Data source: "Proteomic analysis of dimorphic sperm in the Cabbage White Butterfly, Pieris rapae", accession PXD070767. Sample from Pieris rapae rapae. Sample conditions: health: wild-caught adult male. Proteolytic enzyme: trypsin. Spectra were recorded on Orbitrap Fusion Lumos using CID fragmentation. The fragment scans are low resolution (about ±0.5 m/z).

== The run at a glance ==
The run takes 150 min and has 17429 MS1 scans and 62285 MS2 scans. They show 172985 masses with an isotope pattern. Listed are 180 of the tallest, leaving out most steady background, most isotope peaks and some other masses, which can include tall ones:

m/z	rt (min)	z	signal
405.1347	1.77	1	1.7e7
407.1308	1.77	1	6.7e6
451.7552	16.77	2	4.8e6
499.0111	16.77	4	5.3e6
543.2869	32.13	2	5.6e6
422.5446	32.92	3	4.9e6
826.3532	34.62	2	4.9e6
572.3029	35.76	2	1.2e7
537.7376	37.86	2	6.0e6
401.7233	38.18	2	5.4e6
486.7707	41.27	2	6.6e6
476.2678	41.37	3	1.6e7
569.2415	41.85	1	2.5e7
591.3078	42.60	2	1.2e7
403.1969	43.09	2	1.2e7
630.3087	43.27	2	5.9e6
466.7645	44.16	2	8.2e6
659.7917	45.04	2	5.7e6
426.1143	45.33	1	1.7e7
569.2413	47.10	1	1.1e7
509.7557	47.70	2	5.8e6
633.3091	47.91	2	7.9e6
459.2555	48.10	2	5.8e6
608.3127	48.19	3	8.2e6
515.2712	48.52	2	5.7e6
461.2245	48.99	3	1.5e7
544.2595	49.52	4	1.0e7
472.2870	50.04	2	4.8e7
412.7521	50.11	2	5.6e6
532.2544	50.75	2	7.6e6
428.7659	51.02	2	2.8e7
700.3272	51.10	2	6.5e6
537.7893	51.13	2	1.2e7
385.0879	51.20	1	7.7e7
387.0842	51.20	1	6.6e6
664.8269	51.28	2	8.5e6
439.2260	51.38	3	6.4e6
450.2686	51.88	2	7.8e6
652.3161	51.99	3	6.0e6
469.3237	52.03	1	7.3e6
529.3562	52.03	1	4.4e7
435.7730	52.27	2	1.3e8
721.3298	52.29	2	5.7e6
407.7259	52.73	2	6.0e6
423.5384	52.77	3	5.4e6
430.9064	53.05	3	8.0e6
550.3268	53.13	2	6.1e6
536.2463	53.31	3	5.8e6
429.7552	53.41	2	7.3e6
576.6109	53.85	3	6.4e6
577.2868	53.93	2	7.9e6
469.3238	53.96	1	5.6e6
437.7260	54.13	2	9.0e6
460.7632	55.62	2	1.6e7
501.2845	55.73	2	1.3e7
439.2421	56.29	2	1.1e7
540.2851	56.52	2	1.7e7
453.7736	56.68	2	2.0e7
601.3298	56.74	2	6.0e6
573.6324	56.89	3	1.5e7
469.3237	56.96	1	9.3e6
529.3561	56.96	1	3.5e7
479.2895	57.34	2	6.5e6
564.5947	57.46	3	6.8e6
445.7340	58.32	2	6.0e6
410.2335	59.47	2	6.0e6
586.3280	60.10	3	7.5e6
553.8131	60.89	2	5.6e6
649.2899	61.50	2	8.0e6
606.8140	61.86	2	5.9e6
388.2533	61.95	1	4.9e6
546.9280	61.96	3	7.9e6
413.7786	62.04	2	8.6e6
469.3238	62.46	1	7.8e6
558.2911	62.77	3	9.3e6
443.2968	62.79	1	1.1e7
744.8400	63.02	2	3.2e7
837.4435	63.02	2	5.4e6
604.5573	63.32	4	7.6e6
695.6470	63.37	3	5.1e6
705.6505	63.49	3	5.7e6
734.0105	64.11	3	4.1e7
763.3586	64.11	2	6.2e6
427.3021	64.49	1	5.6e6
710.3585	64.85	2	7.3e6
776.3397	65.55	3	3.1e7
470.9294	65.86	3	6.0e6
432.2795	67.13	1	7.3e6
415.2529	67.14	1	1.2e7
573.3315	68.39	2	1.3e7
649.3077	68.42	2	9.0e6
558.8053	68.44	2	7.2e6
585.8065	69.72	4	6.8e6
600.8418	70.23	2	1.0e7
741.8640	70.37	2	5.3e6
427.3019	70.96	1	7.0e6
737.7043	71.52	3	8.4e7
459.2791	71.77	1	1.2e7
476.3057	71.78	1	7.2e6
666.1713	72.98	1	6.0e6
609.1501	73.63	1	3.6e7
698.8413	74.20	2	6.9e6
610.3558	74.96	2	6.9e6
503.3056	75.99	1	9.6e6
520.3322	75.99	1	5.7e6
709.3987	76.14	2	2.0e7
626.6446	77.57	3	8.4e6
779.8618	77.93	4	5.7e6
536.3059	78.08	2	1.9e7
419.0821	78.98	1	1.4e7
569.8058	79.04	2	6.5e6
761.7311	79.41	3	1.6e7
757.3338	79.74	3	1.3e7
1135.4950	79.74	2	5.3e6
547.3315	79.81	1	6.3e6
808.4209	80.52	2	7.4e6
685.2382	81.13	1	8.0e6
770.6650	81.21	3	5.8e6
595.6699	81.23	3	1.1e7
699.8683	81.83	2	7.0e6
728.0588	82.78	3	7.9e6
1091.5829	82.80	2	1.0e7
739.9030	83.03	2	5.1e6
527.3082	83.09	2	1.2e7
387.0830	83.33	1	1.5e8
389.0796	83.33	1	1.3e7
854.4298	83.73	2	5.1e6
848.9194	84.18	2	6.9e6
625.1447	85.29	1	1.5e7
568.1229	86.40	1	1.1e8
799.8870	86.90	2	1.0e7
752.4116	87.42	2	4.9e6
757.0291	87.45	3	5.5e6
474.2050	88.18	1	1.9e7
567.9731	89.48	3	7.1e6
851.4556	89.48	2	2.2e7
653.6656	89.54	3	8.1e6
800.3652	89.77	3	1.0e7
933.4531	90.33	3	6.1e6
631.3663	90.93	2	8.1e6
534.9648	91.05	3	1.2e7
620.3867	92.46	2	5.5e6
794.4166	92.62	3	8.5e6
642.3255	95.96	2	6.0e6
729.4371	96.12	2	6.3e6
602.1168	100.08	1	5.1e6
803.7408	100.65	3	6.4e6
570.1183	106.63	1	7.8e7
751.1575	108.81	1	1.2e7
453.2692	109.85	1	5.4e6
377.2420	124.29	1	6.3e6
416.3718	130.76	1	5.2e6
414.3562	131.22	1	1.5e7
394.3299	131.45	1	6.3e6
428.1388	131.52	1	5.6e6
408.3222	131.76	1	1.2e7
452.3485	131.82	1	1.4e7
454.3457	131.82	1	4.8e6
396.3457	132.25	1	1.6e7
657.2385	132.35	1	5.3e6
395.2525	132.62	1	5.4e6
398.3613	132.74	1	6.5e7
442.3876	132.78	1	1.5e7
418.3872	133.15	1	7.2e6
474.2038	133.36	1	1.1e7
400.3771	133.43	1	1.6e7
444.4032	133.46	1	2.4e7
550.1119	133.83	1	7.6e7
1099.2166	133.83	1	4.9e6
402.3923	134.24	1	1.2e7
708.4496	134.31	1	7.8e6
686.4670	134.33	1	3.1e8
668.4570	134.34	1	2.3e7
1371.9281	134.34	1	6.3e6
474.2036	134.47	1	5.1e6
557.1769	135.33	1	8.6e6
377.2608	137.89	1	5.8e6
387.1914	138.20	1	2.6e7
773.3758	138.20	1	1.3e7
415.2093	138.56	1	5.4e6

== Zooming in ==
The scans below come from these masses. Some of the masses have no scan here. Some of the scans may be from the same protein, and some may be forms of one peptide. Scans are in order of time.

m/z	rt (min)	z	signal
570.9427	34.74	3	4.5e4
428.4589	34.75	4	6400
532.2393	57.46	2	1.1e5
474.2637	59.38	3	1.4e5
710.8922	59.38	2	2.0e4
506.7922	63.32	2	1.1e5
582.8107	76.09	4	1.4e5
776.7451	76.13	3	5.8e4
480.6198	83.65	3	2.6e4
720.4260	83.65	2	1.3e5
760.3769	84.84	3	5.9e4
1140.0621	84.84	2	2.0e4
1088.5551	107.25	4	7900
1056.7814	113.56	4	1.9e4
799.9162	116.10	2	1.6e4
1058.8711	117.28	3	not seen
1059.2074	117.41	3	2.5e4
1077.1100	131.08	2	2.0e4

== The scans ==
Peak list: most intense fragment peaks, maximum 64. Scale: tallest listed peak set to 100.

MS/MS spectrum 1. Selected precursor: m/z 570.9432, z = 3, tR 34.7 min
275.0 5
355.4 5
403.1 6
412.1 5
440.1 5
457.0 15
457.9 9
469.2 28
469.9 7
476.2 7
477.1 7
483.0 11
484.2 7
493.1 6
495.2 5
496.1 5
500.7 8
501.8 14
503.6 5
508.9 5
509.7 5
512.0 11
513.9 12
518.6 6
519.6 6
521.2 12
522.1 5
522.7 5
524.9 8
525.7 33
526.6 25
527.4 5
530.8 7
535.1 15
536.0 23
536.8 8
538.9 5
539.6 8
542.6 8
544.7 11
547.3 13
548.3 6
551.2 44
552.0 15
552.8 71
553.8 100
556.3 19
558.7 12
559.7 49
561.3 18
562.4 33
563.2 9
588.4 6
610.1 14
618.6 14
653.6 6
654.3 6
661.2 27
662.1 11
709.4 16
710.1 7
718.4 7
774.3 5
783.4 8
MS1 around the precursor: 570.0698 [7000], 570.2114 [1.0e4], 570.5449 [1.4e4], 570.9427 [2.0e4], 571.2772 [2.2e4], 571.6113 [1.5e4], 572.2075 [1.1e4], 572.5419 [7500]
Likeliest peptide: HHATYVNNLNAAEEK (confidence 0.99)
Protein: Superoxide dismutase (A0A2S0RQQ5, Pieris rapae)
Marked peaks:
275.0	b2
469.2	b8 2+
476.2	y4
501.8	y9 2+
525.7	b9 2+
547.3	y5
548.3	y5 M+1
551.2	y10 2+
610.1	b5
618.6	b11 2+
661.2	y6
662.1	y6 M+1
709.4	b6

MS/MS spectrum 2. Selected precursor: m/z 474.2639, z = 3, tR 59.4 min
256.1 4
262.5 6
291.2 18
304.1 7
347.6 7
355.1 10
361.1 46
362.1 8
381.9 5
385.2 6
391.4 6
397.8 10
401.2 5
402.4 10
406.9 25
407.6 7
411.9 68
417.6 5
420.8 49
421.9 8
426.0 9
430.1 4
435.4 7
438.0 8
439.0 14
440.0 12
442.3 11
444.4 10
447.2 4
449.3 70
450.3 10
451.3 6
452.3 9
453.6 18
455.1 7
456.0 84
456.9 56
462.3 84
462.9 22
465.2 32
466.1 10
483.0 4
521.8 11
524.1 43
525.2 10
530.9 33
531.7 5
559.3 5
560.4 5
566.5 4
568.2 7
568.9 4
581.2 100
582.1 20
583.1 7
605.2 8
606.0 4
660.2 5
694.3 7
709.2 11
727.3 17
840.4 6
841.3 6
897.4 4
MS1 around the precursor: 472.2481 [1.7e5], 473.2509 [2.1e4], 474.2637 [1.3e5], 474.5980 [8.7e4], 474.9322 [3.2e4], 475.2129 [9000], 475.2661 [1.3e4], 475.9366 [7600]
Likeliest peptide: KLTIPSSLGYGER (confidence 0.99)
Protein: peptidylprolyl isomerase (A0A220K8J7, Pieris rapae)
Marked peaks:
291.2	y5 2+
304.1	y2
347.6	y6 2+
355.1	b7-H2O 2+
361.1	y3
362.1	y3 M+1
411.9	b8-H2O 2+
420.8	b8 2+
449.3	b9 2+
483.0	y9 2+
521.8	b10-H2O 2+
524.1	y4
525.2	y4 M+1
530.9	b10 2+
559.3	b11 2+
581.2	y5
582.1	y5 M+1
694.3	y6
727.3	b7
840.4	b8
897.4	b9

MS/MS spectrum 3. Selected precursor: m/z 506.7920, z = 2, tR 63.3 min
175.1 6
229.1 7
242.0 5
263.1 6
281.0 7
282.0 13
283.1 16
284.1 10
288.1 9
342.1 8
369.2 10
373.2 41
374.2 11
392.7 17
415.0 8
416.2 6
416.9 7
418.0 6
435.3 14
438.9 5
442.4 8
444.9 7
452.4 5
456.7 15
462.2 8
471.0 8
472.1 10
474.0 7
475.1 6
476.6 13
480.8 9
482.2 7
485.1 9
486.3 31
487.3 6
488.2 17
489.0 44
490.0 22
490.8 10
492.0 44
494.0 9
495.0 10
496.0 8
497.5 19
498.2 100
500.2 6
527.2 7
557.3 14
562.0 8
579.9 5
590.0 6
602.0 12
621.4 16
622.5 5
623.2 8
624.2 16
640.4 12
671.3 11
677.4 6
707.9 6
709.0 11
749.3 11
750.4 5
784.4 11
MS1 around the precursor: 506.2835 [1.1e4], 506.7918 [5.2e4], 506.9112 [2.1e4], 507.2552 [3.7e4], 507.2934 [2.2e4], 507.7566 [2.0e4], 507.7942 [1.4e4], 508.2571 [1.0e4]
Likeliest peptide: IDLNALPTR (confidence 0.99)
Protein: Protein dpy-30 homolog (PIBRA_LOCUS13337, A0A9P0XGC5, Pieris brassicae)
Marked peaks:
175.1	y1
229.1	b2
342.1	b3
373.2	y3
374.2	y3 M+1
392.7	y7 2+
486.3	y4
487.3	y4 M+1
498.2	precursor-H2O 2+
527.2	b5
557.3	y5
623.2	b6-NH3
640.4	b6
671.3	y6
784.4	y7

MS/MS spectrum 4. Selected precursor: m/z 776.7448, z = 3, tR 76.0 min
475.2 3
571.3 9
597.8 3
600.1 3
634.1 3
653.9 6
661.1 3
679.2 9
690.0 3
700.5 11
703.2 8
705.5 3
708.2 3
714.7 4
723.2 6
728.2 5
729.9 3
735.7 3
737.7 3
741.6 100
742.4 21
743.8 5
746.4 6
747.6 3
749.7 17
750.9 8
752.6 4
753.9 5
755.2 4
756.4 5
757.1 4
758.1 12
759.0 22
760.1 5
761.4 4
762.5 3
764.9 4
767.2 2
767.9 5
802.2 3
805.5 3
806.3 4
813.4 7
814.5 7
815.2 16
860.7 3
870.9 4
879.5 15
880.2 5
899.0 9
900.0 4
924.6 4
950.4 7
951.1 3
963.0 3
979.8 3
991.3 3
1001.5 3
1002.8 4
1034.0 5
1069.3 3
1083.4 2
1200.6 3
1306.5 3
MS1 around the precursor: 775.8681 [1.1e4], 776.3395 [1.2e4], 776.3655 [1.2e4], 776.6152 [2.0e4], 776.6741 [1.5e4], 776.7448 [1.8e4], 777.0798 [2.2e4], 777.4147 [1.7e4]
Likeliest peptide: KHTLPDLPYEYSALEPVISR (confidence 0.90)
Protein: Superoxide dismutase (A0A2S0RQQ5, Pieris rapae)
Marked peaks:
571.3	y5
597.8	b10 2+
679.2	b11 2+
700.5	y6
758.1	b13 2+
805.5	b7
813.4	y7
815.2	b14 2+
879.5	b15 2+
1034.0	b18 2+

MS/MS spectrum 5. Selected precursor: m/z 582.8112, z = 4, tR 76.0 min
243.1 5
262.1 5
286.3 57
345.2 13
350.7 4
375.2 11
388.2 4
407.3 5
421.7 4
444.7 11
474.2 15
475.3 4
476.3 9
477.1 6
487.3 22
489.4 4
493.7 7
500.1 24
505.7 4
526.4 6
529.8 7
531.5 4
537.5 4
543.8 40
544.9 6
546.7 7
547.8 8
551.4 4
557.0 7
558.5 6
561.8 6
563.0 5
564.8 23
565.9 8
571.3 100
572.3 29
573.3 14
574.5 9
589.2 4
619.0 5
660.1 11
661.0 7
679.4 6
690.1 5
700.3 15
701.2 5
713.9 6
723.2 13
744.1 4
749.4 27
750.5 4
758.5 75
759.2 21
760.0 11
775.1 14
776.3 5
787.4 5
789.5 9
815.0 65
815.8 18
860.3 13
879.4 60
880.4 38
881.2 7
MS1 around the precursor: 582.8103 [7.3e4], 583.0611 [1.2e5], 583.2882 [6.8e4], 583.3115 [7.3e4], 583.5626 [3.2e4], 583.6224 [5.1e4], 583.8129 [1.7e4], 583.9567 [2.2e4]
Same neutral mass as scan 4, in a different charge state and at about the same time. Recurring here: that scan's b11 2+, b13 2+, b14 2+, b15 2+, y5 and y6.
Likeliest peptide: KHTLPDLPYEYSALEPVISR (confidence 0.90)
Protein: Superoxide dismutase (A0A2S0RQQ5, Pieris rapae)
Marked peaks:
262.1	y2
286.3	y5 2+
375.2	y3
474.2	y4
475.3	y4 M+1
543.8	b14 3+
571.3	y5
572.3	y5 M+1
679.4	b11 2+
700.3	y6
701.2	y6 M+1
723.2	b12 2+
749.4	b13-H2O 2+
758.5	b13 2+
787.4	b7-H2O
815.0	b14 2+
879.4	b15 2+

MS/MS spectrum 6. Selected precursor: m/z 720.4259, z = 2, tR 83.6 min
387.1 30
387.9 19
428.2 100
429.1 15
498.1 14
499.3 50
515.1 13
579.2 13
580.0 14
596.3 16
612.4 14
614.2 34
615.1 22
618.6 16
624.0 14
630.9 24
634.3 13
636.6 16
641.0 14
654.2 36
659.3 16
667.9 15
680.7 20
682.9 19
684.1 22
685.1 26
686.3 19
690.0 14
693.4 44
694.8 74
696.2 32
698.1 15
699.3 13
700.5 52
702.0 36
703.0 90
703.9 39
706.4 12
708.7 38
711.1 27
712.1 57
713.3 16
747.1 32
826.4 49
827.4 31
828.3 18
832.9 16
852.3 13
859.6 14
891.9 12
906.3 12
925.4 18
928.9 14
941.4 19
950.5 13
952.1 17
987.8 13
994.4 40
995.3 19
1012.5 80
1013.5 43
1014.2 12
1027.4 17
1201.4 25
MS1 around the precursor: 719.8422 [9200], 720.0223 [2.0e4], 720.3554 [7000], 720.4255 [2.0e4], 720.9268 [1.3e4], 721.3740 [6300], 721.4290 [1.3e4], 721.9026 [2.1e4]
Likeliest peptide: GDIQTVITLAPALK (confidence 0.99)
Protein: Superoxide dismutase (A0A2S0RQQ5, Pieris rapae)
Marked peaks:
428.2	y4
429.1	y4 M+1
498.1	b5-NH3
499.3	y5
515.1	b5
596.3	b6-H2O
612.4	y6
614.2	b6
634.3	y12 2+
713.3	y7
826.4	y8
827.4	y8 M+1
941.4	b9
1012.5	b10
1013.5	b10 M+1

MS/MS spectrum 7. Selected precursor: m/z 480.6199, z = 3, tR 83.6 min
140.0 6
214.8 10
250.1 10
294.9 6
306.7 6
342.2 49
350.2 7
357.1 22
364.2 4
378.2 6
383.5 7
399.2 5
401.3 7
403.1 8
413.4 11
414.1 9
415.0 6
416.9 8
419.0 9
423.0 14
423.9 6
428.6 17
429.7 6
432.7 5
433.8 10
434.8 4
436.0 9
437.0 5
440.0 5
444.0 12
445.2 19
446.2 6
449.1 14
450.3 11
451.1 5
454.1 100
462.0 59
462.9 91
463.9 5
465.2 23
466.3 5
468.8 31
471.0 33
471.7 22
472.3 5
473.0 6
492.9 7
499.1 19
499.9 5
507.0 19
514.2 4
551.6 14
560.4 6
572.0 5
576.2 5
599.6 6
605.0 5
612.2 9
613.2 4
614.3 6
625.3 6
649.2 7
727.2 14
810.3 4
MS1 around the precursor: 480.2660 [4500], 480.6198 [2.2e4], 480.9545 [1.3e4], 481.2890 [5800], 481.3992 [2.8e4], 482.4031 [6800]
The same neutral mass as scan 6, at another charge and at about the same time. Recurring here: that scan's b6, y5 and y6.
Likeliest peptide: GDIQTVITLAPALK (confidence 0.99)
Protein: Superoxide dismutase (A0A2S0RQQ5, Pieris rapae)
Marked peaks:
214.8	y4 2+
250.1	y5 2+
357.1	y7 2+
462.0	b9-H2O 2+
471.0	b9 2+
499.1	y5
507.0	b10 2+
612.2	y6
613.2	y6 M+1
614.3	b6
727.2	b7

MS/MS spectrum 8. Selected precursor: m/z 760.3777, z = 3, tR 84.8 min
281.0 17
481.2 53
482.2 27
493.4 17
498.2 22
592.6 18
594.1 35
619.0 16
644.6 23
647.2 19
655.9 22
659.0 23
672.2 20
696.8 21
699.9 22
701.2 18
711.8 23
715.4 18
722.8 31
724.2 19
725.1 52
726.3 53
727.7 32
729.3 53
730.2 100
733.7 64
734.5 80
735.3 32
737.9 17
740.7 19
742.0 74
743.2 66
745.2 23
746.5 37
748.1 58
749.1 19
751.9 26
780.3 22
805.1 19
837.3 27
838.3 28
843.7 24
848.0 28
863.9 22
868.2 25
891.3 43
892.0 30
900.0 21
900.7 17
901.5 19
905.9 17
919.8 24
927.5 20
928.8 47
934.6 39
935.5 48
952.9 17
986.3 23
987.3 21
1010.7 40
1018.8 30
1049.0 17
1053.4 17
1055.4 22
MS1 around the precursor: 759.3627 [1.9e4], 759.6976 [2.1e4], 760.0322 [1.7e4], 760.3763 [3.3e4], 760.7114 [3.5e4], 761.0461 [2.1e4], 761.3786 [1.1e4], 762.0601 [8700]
Likeliest peptide: NQLAASSVGVQGSGWGWLGYNK (confidence 0.99)
Protein: Superoxide dismutase (A0A2S0RQQ5, Pieris rapae)
Marked peaks:
481.2	y4
498.2	b5
594.1	y5
672.2	b7
726.3	y13 2+
780.3	y6
837.3	y7
843.7	b17 2+
848.0	y16 2+
891.3	y17 2+ or b18-H2O 2+
900.0	b18 2+
927.5	b10
928.8	b19 2+
1018.8	y20 2+
1055.4	b11

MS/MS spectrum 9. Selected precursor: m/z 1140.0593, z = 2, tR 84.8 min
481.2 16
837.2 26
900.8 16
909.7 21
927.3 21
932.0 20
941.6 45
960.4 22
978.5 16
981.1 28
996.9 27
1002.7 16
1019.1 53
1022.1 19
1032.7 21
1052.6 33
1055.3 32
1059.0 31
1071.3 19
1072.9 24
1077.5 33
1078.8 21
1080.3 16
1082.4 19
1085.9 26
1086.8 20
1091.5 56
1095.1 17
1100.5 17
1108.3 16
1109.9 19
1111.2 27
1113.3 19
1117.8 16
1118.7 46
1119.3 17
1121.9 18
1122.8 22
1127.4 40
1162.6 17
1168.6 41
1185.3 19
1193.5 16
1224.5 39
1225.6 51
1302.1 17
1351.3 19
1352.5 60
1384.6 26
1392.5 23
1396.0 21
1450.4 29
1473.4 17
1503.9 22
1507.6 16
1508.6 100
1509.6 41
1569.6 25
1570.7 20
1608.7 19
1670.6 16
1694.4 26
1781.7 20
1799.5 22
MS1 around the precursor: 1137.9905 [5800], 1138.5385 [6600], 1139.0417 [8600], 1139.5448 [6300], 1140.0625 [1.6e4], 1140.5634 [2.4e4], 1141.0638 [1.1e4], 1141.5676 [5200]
Same neutral mass as scan 8, at another charge and at about the same time. The peaks in common include scan 8's b10, b11, y7 and y20 2+.
Likeliest peptide: NQLAASSVGVQGSGWGWLGYNK (confidence 0.90)
Protein: Superoxide dismutase (A0A2S0RQQ5, Pieris rapae)
Marked peaks:
481.2	y4 or b5-NH3
837.2	y7
927.3	b10
1019.1	y20 2+
1055.3	b11
1080.3	y9
1224.5	y11
1352.5	y12
1508.6	y14
1509.6	y14 M+1
1781.7	y17

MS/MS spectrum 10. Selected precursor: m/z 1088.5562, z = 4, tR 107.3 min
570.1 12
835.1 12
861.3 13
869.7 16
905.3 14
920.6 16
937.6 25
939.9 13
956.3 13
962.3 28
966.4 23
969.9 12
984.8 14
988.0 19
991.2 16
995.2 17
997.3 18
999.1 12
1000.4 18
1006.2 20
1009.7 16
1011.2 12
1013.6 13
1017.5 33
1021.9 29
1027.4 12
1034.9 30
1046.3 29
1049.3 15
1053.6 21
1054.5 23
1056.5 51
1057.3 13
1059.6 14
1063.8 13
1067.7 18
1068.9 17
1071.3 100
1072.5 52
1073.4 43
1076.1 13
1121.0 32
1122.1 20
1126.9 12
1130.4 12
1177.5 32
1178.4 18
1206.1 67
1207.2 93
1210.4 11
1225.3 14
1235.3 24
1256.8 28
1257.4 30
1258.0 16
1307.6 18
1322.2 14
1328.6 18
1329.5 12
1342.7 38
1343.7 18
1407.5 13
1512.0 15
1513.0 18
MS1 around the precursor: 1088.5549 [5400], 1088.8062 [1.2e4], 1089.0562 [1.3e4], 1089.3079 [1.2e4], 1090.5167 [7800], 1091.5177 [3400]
Likeliest peptide: KLVIQTC(cam)QNQDPLEATTGLVPLFGIDVWEHAYYLQYK (confidence 0.90)
Protein: Superoxide dismutase (A0A2S0RQQ5, Pieris rapae)
Marked peaks:
920.6	b16 2+
1056.5	b19 2+
1121.0	y18 2+
1177.5	y19 2+
1206.1	y20 2+
1256.8	y21 2+
1307.6	y22 2+
1328.6	b11
1329.5	b11 M+1
1342.7	y23 2+

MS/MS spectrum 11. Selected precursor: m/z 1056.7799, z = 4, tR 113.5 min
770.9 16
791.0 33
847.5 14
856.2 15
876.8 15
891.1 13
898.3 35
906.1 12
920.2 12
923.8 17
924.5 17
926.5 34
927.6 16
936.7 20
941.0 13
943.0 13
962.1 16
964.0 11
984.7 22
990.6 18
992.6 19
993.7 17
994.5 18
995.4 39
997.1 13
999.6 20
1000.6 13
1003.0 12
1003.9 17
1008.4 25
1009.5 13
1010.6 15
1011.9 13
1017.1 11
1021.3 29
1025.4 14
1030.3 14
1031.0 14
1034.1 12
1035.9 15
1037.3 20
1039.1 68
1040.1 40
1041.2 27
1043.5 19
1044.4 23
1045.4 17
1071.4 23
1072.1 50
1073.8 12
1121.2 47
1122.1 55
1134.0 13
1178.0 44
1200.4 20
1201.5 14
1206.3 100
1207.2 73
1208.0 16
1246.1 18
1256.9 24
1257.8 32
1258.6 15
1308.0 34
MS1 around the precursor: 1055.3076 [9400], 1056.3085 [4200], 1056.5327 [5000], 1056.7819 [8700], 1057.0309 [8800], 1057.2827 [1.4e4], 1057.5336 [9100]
Likeliest peptide: LVIQTC(cam)QN(deam)QDPLEATTGLVPLFGIDVWEHAYYLQYK (confidence 0.25); alternatively LVIQTC(cam)QNQ(deam)DPLEATTGLVPLFGIDVWEHAYYLQYK (confidence 0.05); alternatively LVIQTC(cam)Q(deam)NQDPLEATTGLVPLFGIDVWEHAYYLQYK (confidence 0.05); alternatively LVIQ(deam)TC(cam)QNQDPLEATTGLVPLFGIDVWEHAYYLQYK (confidence 0.05)
Protein: Superoxide dismutase (A0A2S0RQQ5, Pieris rapae), if the peptide is right
Marked peaks, taking the likeliest candidate:
992.6	b18 2+
1121.2	y18 2+
1178.0	y19 2+
1206.3	y20 2+
1256.9	y21 2+
1257.8	y32 3+

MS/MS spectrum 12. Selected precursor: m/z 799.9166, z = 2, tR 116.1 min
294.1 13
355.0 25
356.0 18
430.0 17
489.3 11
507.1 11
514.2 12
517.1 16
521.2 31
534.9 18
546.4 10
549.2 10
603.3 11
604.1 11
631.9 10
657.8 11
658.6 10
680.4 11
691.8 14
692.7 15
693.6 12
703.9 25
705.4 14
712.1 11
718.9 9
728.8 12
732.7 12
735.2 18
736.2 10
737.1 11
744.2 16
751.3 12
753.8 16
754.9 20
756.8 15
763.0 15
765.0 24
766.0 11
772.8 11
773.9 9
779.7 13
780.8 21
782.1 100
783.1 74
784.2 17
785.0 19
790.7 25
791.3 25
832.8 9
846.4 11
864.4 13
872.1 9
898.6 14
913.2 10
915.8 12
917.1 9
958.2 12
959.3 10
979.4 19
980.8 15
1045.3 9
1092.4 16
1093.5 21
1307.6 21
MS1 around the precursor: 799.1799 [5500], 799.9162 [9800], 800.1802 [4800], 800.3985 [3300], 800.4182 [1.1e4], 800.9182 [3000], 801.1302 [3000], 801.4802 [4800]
Likeliest peptide: YETILDELTNIFK (confidence 0.99)
Protein: AMP deaminase (PMACD_LOCUS8390, A0A821T4Z2, Pieris macdunnoughi)
Marked peaks:
294.1	y2
507.1	b4
521.2	y4
603.3	y10 2+
735.2	b6
736.2	b6 M+1
790.7	precursor-H2O 2+
864.4	y7
979.4	y8
1092.4	y9

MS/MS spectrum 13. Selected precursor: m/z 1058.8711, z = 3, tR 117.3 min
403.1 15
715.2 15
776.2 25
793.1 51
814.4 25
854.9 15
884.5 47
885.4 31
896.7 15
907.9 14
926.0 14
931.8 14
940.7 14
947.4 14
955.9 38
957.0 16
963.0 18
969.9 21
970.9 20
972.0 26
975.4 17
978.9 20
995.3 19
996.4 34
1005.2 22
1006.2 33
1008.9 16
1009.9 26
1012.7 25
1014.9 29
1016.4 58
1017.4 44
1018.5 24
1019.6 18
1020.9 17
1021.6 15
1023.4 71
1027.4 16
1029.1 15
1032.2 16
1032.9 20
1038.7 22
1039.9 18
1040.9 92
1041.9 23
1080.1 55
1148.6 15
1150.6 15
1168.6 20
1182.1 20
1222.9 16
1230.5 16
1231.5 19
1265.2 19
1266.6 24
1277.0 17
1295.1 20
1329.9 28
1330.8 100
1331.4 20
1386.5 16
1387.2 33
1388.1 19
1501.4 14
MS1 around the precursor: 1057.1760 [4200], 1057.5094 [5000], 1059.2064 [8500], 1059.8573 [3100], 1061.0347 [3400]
Likeliest peptide: VAISGEDTSGVPLEDLQQASSYLVQALDIR (confidence 0.60)
Protein: AMP deaminase (PMACD_LOCUS8390, A0A821T4Z2, Pieris macdunnoughi), if the peptide is right
Marked peaks:
403.1	y3
715.2	y6
814.4	y7
955.9	b19 2+
975.4	y17 2+
1016.4	b11
1017.4	b11 M+1
1080.1	y19 2+
1230.5	b24 2+
1295.1	b25 2+

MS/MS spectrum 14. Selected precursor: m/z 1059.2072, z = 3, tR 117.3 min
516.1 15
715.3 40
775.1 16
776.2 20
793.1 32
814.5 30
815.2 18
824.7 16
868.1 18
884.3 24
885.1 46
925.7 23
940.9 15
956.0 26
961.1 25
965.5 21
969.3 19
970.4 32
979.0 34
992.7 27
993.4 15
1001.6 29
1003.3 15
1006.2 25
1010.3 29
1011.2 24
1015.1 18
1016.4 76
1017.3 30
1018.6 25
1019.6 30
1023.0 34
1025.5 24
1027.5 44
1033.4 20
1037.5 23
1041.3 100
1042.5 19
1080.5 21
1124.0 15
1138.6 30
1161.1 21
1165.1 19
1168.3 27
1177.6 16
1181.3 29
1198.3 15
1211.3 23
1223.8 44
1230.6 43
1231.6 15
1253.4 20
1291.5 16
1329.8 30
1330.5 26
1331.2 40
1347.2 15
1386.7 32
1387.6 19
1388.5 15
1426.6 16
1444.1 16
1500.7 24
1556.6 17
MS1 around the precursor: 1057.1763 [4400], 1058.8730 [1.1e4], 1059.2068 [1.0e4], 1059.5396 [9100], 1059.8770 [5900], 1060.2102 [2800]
Likeliest peptide: VAISGEDTSGVPLEDLQQASSYLVQALDIR at M+1 (confidence 0.60)
Protein: AMP deaminase (PMACD_LOCUS8390, A0A821T4Z2, Pieris macdunnoughi), if the peptide is right
Marked peaks:
516.1	y4
715.3	y6
814.5	y7
956.0	b19 2+
1016.4	b11
1017.3	b11 M+1
1080.5	y19 2+
1177.6	y10
1181.3	b23 2+
1230.6	b24 2+
1330.5	b26 2+
1386.7	b27 2+
1444.1	b28 2+
1500.7	b29 2+

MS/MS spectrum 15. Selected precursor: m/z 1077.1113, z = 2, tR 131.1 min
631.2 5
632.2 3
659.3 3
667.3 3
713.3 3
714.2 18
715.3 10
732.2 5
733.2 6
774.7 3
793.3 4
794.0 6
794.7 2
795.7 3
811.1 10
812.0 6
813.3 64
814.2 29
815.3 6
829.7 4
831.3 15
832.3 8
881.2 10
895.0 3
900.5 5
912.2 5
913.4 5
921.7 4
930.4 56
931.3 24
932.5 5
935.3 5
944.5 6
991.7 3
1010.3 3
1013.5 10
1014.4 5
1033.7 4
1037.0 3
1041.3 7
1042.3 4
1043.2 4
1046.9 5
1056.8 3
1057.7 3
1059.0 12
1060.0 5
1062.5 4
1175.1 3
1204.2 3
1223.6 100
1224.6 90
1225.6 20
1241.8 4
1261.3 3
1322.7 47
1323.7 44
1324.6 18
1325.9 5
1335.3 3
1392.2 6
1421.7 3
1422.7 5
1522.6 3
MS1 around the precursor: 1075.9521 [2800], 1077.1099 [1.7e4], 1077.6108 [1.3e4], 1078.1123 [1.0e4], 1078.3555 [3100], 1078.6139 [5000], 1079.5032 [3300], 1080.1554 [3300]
Likeliest peptide: (pyro)-QYLDQTVVPILLQGLSALAK (confidence 0.90)
Protein: Protein dpy-30 homolog (PIBRA_LOCUS13337, A0A9P0XGC5, Pieris brassicae)
Marked peaks:
631.2	b5
659.3	y7
714.2	b6-H2O
732.2	b6
813.3	b7-H2O
831.3	b7
832.3	b7 M+1
900.5	y9
930.4	b8
931.3	b8 M+1
1013.5	y10
1014.4	y10 M+1
1223.6	y12
1224.6	y12 M+1
1322.7	y13
1323.7	y13 M+1

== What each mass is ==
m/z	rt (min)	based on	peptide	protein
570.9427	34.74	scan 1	HHATYVNNLNAAEEK	Superoxide dismutase (A0A2S0RQQ5)
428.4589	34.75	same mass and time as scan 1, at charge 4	HHATYVNNLNAAEEK	Superoxide dismutase (A0A2S0RQQ5)
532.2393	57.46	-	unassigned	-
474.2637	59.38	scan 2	KLTIPSSLGYGER	peptidylprolyl isomerase (A0A220K8J7)
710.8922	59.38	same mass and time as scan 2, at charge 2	KLTIPSSLGYGER	peptidylprolyl isomerase (A0A220K8J7)
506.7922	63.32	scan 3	IDLNALPTR	Protein dpy-30 homolog (A0A9P0XGC5)
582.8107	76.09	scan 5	KHTLPDLPYEYSALEPVISR	Superoxide dismutase (A0A2S0RQQ5)
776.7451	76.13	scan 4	KHTLPDLPYEYSALEPVISR	Superoxide dismutase (A0A2S0RQQ5)
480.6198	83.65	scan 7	GDIQTVITLAPALK	Superoxide dismutase (A0A2S0RQQ5)
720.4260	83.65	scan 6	GDIQTVITLAPALK	Superoxide dismutase (A0A2S0RQQ5)
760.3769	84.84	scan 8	NQLAASSVGVQGSGWGWLGYNK	Superoxide dismutase (A0A2S0RQQ5)
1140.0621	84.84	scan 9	NQLAASSVGVQGSGWGWLGYNK	Superoxide dismutase (A0A2S0RQQ5)
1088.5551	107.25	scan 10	KLVIQTC(cam)QNQDPLEATTGLVPLFGIDVWEHAYYLQYK	Superoxide dismutase (A0A2S0RQQ5)
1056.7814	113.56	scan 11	LVIQTC(cam)QN(deam)QDPLEATTGLVPLFGIDVWEHAYYLQYK (only a guess)	Superoxide dismutase (A0A2S0RQQ5), if the peptide is right
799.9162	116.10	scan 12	YETILDELTNIFK	AMP deaminase (A0A821T4Z2)
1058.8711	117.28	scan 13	VAISGEDTSGVPLEDLQQASSYLVQALDIR (uncertain)	AMP deaminase (A0A821T4Z2), if the peptide is right
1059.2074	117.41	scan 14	VAISGEDTSGVPLEDLQQASSYLVQALDIR at M+1 (uncertain)	AMP deaminase (A0A821T4Z2), if the peptide is right
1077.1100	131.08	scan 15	(pyro)-QYLDQTVVPILLQGLSALAK	Protein dpy-30 homolog (A0A9P0XGC5)

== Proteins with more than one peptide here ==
- Scans 1, 4, 5, 6, 7, 8, 9 and 10: 5 peptides of Superoxide dismutase (A0A2S0RQQ5, Pieris rapae). These scans cover residues 20-39, 49-63, 71-84, 127-148 and 152-188 of its 216 residues. Scan 11 may belong here too.
- Scans 3 and 15: 2 peptides of Protein dpy-30 homolog (PIBRA_LOCUS13337, A0A9P0XGC5, Pieris brassicae). These scans cover residues 45-73 of its 111 residues.